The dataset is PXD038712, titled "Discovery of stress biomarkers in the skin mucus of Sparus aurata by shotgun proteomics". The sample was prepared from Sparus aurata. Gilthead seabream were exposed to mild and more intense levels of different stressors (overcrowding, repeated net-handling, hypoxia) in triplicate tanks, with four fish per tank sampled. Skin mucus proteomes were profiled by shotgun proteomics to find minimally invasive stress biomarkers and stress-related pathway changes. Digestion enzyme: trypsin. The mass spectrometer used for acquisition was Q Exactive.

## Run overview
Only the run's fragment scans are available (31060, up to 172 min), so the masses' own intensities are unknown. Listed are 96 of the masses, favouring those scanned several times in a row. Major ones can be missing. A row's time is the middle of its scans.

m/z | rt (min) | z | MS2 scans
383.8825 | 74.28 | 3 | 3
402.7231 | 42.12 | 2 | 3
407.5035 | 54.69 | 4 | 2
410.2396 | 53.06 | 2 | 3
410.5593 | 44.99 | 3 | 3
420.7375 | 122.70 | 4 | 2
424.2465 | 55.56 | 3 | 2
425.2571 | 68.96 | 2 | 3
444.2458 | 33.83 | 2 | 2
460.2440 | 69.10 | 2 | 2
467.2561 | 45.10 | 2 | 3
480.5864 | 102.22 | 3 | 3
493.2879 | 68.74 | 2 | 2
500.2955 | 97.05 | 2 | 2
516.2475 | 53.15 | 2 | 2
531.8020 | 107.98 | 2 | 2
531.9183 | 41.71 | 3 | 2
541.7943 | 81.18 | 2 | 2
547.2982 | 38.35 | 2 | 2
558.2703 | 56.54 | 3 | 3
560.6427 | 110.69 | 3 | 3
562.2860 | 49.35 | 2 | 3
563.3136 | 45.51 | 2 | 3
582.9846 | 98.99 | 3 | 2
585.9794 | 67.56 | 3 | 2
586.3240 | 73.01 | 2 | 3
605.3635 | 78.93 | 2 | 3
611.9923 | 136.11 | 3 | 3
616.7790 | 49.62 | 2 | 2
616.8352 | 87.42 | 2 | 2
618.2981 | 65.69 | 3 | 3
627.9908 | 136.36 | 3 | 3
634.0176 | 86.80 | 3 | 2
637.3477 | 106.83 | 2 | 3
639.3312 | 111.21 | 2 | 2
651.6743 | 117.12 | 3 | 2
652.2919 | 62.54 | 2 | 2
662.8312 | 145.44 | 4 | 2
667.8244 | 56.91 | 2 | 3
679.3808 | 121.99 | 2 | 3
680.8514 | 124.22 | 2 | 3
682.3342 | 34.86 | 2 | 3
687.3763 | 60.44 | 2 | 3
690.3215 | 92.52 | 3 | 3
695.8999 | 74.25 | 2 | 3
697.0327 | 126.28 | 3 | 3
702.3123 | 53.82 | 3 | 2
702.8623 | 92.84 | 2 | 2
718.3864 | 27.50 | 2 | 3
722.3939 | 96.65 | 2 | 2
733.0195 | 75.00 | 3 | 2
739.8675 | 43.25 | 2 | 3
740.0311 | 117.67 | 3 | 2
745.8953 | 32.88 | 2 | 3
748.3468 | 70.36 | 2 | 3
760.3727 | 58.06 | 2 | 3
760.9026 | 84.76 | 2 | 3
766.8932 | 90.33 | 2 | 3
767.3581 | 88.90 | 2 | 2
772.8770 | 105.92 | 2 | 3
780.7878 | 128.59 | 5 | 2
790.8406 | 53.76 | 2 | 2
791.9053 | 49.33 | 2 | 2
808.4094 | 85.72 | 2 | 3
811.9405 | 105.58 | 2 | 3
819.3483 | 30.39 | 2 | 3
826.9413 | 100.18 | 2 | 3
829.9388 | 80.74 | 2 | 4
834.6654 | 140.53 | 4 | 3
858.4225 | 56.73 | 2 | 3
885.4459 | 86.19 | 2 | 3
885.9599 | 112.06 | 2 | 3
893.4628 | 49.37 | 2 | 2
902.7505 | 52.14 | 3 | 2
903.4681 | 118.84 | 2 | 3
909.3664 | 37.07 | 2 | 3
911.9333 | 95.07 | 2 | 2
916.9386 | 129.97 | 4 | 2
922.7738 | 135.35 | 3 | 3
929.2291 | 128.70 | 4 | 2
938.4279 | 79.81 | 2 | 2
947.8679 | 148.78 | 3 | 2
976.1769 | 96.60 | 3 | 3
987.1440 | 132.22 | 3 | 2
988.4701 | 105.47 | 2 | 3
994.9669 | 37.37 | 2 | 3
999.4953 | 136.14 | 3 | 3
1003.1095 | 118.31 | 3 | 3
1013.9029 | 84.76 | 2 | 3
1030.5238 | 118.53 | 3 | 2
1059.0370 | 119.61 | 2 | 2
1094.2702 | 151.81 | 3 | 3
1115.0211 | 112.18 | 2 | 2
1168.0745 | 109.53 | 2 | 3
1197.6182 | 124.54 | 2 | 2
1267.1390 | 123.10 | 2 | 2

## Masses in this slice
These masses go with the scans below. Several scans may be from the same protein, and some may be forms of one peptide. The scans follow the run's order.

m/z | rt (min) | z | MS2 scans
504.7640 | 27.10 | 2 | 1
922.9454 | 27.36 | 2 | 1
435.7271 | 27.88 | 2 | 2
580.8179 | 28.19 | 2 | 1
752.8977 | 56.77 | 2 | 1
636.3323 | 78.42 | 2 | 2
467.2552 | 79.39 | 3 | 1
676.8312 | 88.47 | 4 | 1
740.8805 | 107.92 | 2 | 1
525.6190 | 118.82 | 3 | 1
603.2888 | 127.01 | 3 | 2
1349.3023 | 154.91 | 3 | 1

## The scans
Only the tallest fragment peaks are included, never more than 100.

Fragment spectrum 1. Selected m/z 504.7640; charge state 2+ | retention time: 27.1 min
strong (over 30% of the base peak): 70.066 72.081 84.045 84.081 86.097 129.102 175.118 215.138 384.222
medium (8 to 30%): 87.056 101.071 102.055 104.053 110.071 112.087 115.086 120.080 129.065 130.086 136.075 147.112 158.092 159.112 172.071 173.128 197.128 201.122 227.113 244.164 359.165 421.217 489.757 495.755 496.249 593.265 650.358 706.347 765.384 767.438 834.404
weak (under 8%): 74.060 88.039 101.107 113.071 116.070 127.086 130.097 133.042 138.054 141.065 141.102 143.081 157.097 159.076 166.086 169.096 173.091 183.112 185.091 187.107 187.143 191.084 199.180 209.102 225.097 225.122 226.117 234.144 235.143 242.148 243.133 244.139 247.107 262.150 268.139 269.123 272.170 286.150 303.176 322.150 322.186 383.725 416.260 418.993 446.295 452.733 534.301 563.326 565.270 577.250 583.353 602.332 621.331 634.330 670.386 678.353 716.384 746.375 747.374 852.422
Interpretation: SRDSFLQR - 99%
Source protein: Large ribosomal subunit protein eL21 (RPL21, A0A671TYS8)
Peak identities: 175.118 is y1; 303.176 is y2; 416.260 is y3; 563.326 is y4; 650.358 is y5; 765.384 is y6; 244.139 is b2; 359.165 is b3; 593.265 is b5; 706.347 is b6; 834.404 is b7; 158.092 is y1-17; 286.150 is y2-17; 747.374 is y6-18; 452.733 is y7-17(2+); 227.113 is b2-17; 565.270 is a5; 678.353 is a6; 495.755 is prec-18(2+); 496.249 is prec-17(2+); 84.045 is imm. Q-17; 86.097 is imm. L/I; 88.039 is imm. D; 101.071 is imm. Q; 112.087 is imm. R-17; 120.080 is imm. F

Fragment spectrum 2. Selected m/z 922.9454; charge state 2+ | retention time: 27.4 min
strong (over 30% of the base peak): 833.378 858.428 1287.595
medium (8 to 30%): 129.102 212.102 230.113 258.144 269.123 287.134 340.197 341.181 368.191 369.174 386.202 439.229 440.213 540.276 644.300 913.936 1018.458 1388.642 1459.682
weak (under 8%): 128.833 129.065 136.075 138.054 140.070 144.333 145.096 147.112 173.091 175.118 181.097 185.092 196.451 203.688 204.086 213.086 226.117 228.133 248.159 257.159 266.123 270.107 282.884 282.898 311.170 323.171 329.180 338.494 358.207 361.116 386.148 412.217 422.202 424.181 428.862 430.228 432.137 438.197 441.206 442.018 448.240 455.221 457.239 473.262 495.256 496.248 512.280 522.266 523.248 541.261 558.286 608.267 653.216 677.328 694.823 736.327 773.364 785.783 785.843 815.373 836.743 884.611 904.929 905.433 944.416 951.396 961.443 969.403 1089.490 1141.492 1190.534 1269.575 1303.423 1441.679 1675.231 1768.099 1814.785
Interpretation: QTGVATPTAGQPQC(cam)EATK - 99%
Source protein: Rho guanine nucleotide exchange factor (GEF) 16 (ARHGEF16, A0A671TJD4)
Peak identities: 147.112 is y1; 248.159 is y2; 448.240 is y4; 608.267 is y5; 736.327 is y6; 833.378 is y7; 961.443 is y8; 1018.458 is y9; 1089.490 is y10; 1190.534 is y11; 1287.595 is y12; 644.300 is y12(2+); 1388.642 is y13; 694.823 is y13(2+); 1459.682 is y14; 230.113 is b2; 287.134 is b3; 386.202 is b4; 457.239 is b5; 558.286 is b6; 129.102 is y1-18; 430.228 is y4-18; 815.373 is y7-18; 944.416 is y8-17; 1269.575 is y12-18; 1441.679 is y14-18; 212.102 is b2-18; 213.086 is b2-17; 269.123 is b3-18; 270.107 is b3-17; 368.191 is b4-18; 369.174 is b4-17; 439.229 is b5-18; 440.213 is b5-17; 540.276 is b6-18; 541.261 is b6-17; 358.207 is a4; 913.936 is prec-18(2+); 129.065 is internal AG; 145.096 is internal AT-28; 173.091 is internal AT; 226.117 is internal QP; 228.133 is internal GVA; 258.144 is internal TGV; 329.180 is internal TGVA; 361.116 is internal C(cam)EA; 386.148 is internal PQC(cam); 455.221 is internal PTAGQ

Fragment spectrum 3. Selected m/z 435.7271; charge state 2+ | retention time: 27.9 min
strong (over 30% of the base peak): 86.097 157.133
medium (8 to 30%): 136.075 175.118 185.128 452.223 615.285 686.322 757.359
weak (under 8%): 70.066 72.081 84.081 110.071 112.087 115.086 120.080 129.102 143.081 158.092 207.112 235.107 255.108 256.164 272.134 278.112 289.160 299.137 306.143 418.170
Interpretation: LAAYYNR - 99%
Source protein: Glutathione S-transferase rho (LOC115579343, A0A671U158)
Peak identities: 175.118 is y1; 289.160 is y2; 452.223 is y3; 615.285 is y4; 686.322 is y5; 757.359 is y6; 185.128 is b2; 256.164 is b3; 158.092 is y1-17; 272.134 is y2-17; 157.133 is a2; 115.086 is internal AA-28; 143.081 is internal AA; 207.112 is internal AY-28; 235.107 is internal AY; 278.112 is internal YN; 306.143 is internal AAY; 86.097 is imm. L/I; 112.087 is imm. R-17; 136.075 is imm. Y

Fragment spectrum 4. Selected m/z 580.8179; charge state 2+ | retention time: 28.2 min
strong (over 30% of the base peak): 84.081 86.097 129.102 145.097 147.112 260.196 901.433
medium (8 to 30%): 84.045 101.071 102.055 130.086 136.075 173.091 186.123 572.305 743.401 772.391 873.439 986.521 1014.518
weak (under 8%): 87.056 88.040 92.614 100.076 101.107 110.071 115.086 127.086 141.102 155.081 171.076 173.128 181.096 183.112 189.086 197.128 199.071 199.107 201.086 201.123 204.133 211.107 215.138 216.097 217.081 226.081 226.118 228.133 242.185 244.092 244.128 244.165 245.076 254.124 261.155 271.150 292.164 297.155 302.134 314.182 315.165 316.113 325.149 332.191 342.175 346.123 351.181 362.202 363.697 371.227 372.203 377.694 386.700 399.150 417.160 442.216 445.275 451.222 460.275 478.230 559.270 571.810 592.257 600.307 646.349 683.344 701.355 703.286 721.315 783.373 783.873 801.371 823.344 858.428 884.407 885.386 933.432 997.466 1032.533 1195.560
Interpretation: NRESLTAEIK - 99%
Source protein: Glutathione S-transferase rho (LOC115579343, A0A671U158)
Peak identities: 147.112 is y1; 260.196 is y2; 460.275 is y4; 271.150 is b2; 600.307 is b5; 701.355 is b6; 351.181 is b6(2+); 772.391 is b7; 386.700 is b7(2+); 901.433 is b8; 451.222 is b8(2+); 1014.518 is b9; 129.102 is y1-18; 130.086 is y1-17; 242.185 is y2-18; 371.227 is y3-18; 254.124 is b2-17; 683.344 is b6-18; 342.175 is b6-18(2+); 377.694 is b7-18(2+); 884.407 is b8-17; 442.216 is b8-18(2+); 87.056 is a1; 873.439 is a8; 986.521 is a9; 571.810 is prec-18(2+); 572.305 is prec-17(2+); 145.097 is internal TA-28; 155.081 is internal TA-18; 173.091 is internal TA; 173.128 is internal SL-28; 183.112 is internal SL-18; 189.086 is internal ES-28; 197.128 is internal LT-18; 199.071 is internal ES-18; 201.086 is internal AE; 201.123 is internal SL; 215.138 is internal LT; 217.081 is internal ES; 302.134 is internal TAE; 84.045 is imm. E-18; 84.081 is imm. K-17; 86.097 is imm. L/I; 101.107 is imm. K; 102.055 is imm. E

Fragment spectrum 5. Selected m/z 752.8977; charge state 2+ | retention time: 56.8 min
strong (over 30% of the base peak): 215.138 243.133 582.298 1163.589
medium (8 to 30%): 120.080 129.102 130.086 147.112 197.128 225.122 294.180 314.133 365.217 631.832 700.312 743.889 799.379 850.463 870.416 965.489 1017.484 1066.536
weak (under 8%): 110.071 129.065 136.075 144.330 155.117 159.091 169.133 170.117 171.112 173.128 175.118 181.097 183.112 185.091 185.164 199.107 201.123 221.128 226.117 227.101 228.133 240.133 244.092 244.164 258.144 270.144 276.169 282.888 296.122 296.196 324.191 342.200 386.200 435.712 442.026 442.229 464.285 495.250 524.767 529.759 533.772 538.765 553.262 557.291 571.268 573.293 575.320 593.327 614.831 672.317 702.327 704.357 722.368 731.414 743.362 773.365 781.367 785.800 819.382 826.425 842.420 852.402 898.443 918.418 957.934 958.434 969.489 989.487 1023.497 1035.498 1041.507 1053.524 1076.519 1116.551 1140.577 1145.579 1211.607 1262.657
Interpretation: EIVPTDKEEVAFK - 99%
Source protein: Malate dehydrogenase (MDH1, A0A671TZV7)
Peak identities: 147.112 is y1; 294.180 is y2; 365.217 is y3; 464.285 is y4; 593.327 is y5; 722.368 is y6; 850.463 is y7; 965.489 is y8; 1066.536 is y9; 533.772 is y9(2+); 1163.589 is y10; 582.298 is y10(2+); 1262.657 is y11; 631.832 is y11(2+); 243.133 is b2; 342.200 is b3; 1041.507 is b9; 1140.577 is b10; 1211.607 is b11; 129.102 is y1-18; 130.086 is y1-17; 276.169 is y2-18; 575.320 is y5-18; 704.357 is y6-18; 524.767 is y9-18(2+); 1145.579 is y10-18; 573.293 is y10-18(2+); 225.122 is b2-18; 324.191 is b3-18; 1023.497 is b9-18; 215.138 is a2; 743.889 is prec-18(2+); 169.133 is internal VP-28; 171.112 is internal VA; 181.097 is internal PT-18; 197.128 is internal VP; 199.107 is internal PT; 240.133 is internal KE-18; 258.144 is internal KE; 296.122 is internal PTD-18; 314.133 is internal PTD; 442.229 is internal PTDK; 571.268 is internal PTDKE; 700.312 is internal PTDKEE; 120.080 is imm. F

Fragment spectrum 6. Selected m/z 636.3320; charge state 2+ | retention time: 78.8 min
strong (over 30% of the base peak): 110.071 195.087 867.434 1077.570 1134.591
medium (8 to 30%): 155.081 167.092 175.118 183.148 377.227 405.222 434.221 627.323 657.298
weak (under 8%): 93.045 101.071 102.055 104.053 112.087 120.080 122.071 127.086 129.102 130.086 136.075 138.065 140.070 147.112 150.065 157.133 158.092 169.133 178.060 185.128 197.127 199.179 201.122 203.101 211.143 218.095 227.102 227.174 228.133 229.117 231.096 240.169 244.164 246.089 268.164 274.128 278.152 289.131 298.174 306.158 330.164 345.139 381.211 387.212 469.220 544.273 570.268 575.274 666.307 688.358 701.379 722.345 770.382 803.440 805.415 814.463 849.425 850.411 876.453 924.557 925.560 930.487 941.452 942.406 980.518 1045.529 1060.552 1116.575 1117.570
Interpretation: HGPIPLSTYMR - 99%
Source protein: Large ribosomal subunit protein eL21 (RPL21, A0A671TYS8)
Peak identities: 175.118 is y1; 306.158 is y2; 469.220 is y3; 570.268 is y4; 657.298 is y5; 770.382 is y6; 867.434 is y7; 434.221 is y7(2+); 980.518 is y8; 1077.570 is y9; 1134.591 is y10; 195.087 is b2; 405.222 is b4; 803.440 is b8; 158.092 is y1-17; 289.131 is y2-17; 849.425 is y7-18; 850.411 is y7-17; 1060.552 is y9-17; 1116.575 is y10-18; 1117.570 is y10-17; 274.128 is b3-18; 387.212 is b4-18; 167.092 is a2; 377.227 is a4; 627.323 is prec-18(2+); 127.086 is internal GP-28; 155.081 is internal GP; 183.148 is internal PI-28; 201.122 is internal LS; 211.143 is internal PI; 268.164 is internal GPI; 298.174 is internal PLS; 104.053 is imm. M; 110.071 is imm. H; 112.087 is imm. R-17; 136.075 is imm. Y

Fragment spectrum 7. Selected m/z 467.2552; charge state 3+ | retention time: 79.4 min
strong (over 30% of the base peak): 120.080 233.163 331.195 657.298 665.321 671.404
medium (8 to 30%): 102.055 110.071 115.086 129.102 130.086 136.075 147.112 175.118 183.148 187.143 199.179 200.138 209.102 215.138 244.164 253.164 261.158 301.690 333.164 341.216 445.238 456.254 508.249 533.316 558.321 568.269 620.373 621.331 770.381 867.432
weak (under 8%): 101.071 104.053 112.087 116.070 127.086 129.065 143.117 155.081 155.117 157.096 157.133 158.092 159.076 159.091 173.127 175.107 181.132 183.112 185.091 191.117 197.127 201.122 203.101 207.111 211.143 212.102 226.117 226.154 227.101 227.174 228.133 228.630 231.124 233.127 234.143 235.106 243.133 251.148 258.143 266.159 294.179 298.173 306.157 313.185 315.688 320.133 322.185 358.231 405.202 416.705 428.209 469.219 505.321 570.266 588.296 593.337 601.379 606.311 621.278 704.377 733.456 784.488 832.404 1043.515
Relative to scan 6, this peptide measures about 128.09 Da heavier. Recurring here: that scan's y1, y2, y3, y4, y5, y6 and y7. Shifted by that mass: that scan's b4 to 533.316 (b5 here).
Interpretation: KHGPIPLSTYMR - 99%
Source protein: Large ribosomal subunit protein eL21 (RPL21, A0A671TYS8)
Peak identities: 175.118 is y1; 306.157 is y2; 469.219 is y3; 570.266 is y4; 657.298 is y5; 770.381 is y6; 867.432 is y7; 266.159 is b2; 533.316 is b5; 315.688 is b6(2+); 158.092 is y1-17; 505.321 is a5; 104.053 is imm. M; 110.071 is imm. H; 112.087 is imm. R-17; 136.075 is imm. Y

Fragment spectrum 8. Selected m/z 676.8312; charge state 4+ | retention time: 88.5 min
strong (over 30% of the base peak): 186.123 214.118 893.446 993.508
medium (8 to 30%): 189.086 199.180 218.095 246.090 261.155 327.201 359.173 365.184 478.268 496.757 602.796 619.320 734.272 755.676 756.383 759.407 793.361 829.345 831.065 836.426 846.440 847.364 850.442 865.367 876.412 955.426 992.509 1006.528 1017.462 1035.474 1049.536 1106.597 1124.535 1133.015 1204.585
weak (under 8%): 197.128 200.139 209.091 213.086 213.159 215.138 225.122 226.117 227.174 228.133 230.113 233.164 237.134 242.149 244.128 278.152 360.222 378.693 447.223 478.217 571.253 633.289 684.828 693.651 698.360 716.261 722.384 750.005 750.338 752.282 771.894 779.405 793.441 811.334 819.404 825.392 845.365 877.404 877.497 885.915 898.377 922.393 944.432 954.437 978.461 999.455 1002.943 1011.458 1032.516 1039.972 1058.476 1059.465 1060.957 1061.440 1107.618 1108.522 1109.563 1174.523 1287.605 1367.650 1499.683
Interpretation: NVIIWGNHSSTQYPDVHHC(cam)VVNK - 99%
Source protein: Malate dehydrogenase (MDH1, A0A671TZV7)
Peak identities: 261.155 is y2; 360.222 is y3; 619.320 is y5; 756.383 is y6; 378.693 is y6(2+); 447.223 is y7(2+); 992.509 is y8; 496.757 is y8(2+); 1204.585 is y10; 602.796 is y10(2+); 1367.650 is y11; 885.915 is y15(2+); 954.437 is y16(2+); 1011.458 is y17(2+); 1039.972 is y18(2+); 693.651 is y18(3+); 1133.015 is y19(2+); 755.676 is y19(3+); 831.065 is y21(3+); 214.118 is b2; 327.201 is b3; 244.128 is y2-17; 876.412 is y7-17; 877.404 is y15-17(2+); 1002.943 is y17-17(2+); 186.123 is a2; 189.086 is internal ST; 199.180 is internal II-28; 213.086 is internal PD; 213.159 is internal VI; 227.174 is internal II; 230.113 is internal TQ; 237.134 is internal VH; 359.173 is internal C(cam)VV

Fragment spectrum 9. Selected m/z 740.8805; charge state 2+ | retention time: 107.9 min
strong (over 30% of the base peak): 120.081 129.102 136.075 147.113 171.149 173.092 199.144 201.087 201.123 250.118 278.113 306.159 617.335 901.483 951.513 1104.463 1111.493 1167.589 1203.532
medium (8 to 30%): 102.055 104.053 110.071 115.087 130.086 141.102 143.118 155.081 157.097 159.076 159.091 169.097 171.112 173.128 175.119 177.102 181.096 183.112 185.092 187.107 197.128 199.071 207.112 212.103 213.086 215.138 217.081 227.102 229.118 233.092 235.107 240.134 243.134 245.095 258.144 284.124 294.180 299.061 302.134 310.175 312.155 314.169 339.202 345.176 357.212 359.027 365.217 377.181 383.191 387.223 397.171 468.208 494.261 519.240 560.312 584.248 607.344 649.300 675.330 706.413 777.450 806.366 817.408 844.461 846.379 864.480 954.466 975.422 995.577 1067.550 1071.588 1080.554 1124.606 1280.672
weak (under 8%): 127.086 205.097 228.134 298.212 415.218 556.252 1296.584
Interpretation: AELSESSAVLEAFK - 99%
Source protein: Striatin (STRN, A0A671UC45)
Peak identities: 147.113 is y1; 294.180 is y2; 365.217 is y3; 494.261 is y4; 607.344 is y5; 706.413 is y6; 777.450 is y7; 864.480 is y8; 951.513 is y9; 1080.554 is y10; 1167.589 is y11; 1280.672 is y12; 201.087 is b2; 314.169 is b3; 129.102 is y1-18; 130.086 is y1-17; 383.191 is b4-18; 173.092 is a2; 240.134 is internal SAV-18; 258.144 is internal SAV; 345.176 is internal SSAV; 102.055 is imm. E; 120.081 is imm. F
Another precursor seems to contribute: NYVEEYVYDMR (2+, m/z 740.82): 175.119 is y1; 278.113 is b2; 306.159 is y2; 377.181 is b3; 584.248 is y4; 846.379 is y6; 975.422 is y7; 1104.463 is y8; 1203.532 is y9

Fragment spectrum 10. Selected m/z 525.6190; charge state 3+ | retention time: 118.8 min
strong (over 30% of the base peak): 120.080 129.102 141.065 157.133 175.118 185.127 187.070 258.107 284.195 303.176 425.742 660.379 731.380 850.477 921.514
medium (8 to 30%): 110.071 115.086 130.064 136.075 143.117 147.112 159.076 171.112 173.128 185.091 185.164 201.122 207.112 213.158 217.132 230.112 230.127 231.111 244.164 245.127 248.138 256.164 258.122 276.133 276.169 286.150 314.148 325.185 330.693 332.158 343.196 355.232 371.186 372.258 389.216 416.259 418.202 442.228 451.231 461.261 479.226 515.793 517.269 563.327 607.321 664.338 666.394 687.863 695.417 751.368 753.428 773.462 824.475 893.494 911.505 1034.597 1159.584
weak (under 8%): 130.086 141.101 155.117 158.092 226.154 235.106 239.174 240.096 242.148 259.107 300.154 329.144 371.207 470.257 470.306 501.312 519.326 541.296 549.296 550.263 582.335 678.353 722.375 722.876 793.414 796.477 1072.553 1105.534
Interpretation: LSIRPWASFVDQR - 99%
Source protein: PRA1 family protein (RABAC1, A0A671Z124)
Peak identities: 175.118 is y1; 303.176 is y2; 418.202 is y3; 517.269 is y4; 664.338 is y5; 751.368 is y6; 1105.534 is y9; 687.863 is y11(2+); 731.380 is y12(2+); 201.122 is b2; 470.306 is b4; 824.475 is b7; 911.505 is b8; 158.092 is y1-17; 286.150 is y2-17; 722.375 is y12-18(2+); 893.494 is b8-18; 173.128 is a2; 796.477 is a7; 120.080 is imm. F; 722.876 is y12-18(2+) isotope
Another precursor seems to contribute: ADAIAVIAPSFFKPK (3+, m/z 525.64): 147.112 is y1; 187.070 is b2; 244.164 is y2; 258.107 is b3; 372.258 is y3; 442.228 is b5; 519.326 is y4; 541.296 is b6; 666.394 is y5; 753.428 is y6; 850.477 is y7; 921.514 is y8; 1034.597 is y9

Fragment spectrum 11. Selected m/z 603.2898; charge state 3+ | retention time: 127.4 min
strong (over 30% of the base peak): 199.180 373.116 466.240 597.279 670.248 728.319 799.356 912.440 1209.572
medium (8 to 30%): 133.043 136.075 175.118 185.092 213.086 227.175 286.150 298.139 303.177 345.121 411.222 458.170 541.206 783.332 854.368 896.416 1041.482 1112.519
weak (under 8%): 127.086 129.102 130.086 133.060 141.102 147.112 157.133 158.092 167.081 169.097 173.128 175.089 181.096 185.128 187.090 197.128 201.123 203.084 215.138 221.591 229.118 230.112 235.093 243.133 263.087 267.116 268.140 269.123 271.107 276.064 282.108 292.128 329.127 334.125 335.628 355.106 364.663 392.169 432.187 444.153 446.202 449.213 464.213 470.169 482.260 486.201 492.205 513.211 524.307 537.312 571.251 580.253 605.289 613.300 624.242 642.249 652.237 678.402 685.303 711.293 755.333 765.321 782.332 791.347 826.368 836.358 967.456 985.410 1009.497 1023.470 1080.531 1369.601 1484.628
Interpretation: LIPDC(cam)PAELAMMYQR - 99%
Source protein: Glutathione S-transferase rho (LOC115579343, A0A671U158)
Peak identities: 175.118 is y1; 303.177 is y2; 466.240 is y3; 597.279 is y4; 728.319 is y5; 364.663 is y5(2+); 799.356 is y6; 912.440 is y7; 1041.482 is y8; 1112.519 is y9; 1209.572 is y10; 605.289 is y10(2+); 1369.601 is y11; 685.303 is y11(2+); 1484.628 is y12; 791.347 is y13(2+); 227.175 is b2; 896.416 is b8; 1009.497 is b9; 1080.531 is b10; 158.092 is y1-17; 286.150 is y2-17; 449.213 is y3-17; 580.253 is y4-17; 711.293 is y5-17; 782.332 is y6-17; 1023.470 is y8-18; 199.180 is a2; 141.102 is internal PA-28; 157.133 is internal LA-28; 169.097 is internal PA; 175.089 is internal AM-28; 185.092 is internal PD-28; 185.128 is internal LA; 203.084 is internal AM; 213.086 is internal PD; 215.138 is internal EL-28; 235.093 is internal MM-28; 243.133 is internal EL; 263.087 is internal MM; 276.064 is internal DC(cam); 292.128 is internal YQ; 298.139 is internal PAE; 329.127 is internal C(cam)PA; 334.125 is internal AMM; 373.116 is internal PDC(cam); 411.222 is internal PAEL; 444.153 is internal DC(cam)PA; 458.170 is internal C(cam)PAE; 470.169 is internal PDC(cam)P; 482.260 is internal PAELA; 486.201 is internal IPDC(cam); 541.206 is internal PDC(cam)PA; 613.300 is internal PAELAM; 670.248 is internal PDC(cam)PAE; 133.043 is imm. C(cam); 136.075 is imm. Y

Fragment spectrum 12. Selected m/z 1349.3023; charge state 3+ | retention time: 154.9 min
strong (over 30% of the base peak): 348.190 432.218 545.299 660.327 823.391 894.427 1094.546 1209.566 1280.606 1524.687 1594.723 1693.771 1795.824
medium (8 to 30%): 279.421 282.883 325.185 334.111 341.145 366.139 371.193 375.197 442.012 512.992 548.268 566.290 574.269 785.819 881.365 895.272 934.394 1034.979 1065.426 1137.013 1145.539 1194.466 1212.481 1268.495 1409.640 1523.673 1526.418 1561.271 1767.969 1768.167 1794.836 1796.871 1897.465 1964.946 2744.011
Interpretation: SFIMGTDEAMESELGLGELAGLTVANEADSLAYDIGNNK - 90%
Source protein: Striatin (STRN, A0A671UC45)
Peak identities: 375.197 is y3; 432.218 is y4; 545.299 is y5; 660.327 is y6; 823.391 is y7; 894.427 is y8; 1094.546 is y10; 1209.566 is y11; 1280.606 is y12; 1409.640 is y13; 1523.673 is y14; 1594.723 is y15; 1794.836 is y17; 1964.946 is y19; 348.190 is b3; 881.365 is b8; 1212.481 is b11; 934.394 is b9-18; 1065.426 is b10-18; 1194.466 is b11-18; 371.193 is internal GELA; 1524.687 is y14 isotope; 1795.824 is y17 isotope

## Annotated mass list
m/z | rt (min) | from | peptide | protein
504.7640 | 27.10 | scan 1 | SRDSFLQR | RPL21
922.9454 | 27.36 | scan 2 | QTGVATPTAGQPQC(cam)EATK | ARHGEF16
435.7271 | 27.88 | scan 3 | LAAYYNR | Glutathione S-transferase rho (A0A671U158)
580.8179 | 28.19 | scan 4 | NRESLTAEIK | Glutathione S-transferase rho (A0A671U158)
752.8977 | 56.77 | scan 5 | EIVPTDKEEVAFK | MDH1
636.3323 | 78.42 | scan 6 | HGPIPLSTYMR | RPL21
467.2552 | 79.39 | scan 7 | KHGPIPLSTYMR | RPL21
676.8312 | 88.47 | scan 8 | NVIIWGNHSSTQYPDVHHC(cam)VVNK | MDH1
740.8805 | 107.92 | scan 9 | AELSESSAVLEAFK | STRN
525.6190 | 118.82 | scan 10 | LSIRPWASFVDQR | RABAC1
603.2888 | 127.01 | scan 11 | LIPDC(cam)PAELAMMYQR | Glutathione S-transferase rho (A0A671U158)
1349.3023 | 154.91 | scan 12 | SFIMGTDEAMESELGLGELAGLTVANEADSLAYDIGNNK | STRN

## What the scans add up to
- Scans 1, 6 and 7: 3 peptides of Large ribosomal subunit protein eL21 (RPL21, A0A671TYS8). These scans cover residues 21-32 and 101-108 of its 160 residues.
- Scans 3, 4 and 11: 3 peptides of Glutathione S-transferase rho (LOC115579343, A0A671U158). These scans cover residues 159-173, 207-216 and 262-268 of its 296 residues.
- Scans 5 and 8: 2 peptides of Malate dehydrogenase (MDH1, A0A671TZV7). These scans cover residues 78-90 and 191-213 of its 344 residues.
- Scans 9 and 12: 2 peptides of Striatin (STRN, A0A671UC45). These scans cover residues 211-224 and 417-455 of its 787 residues.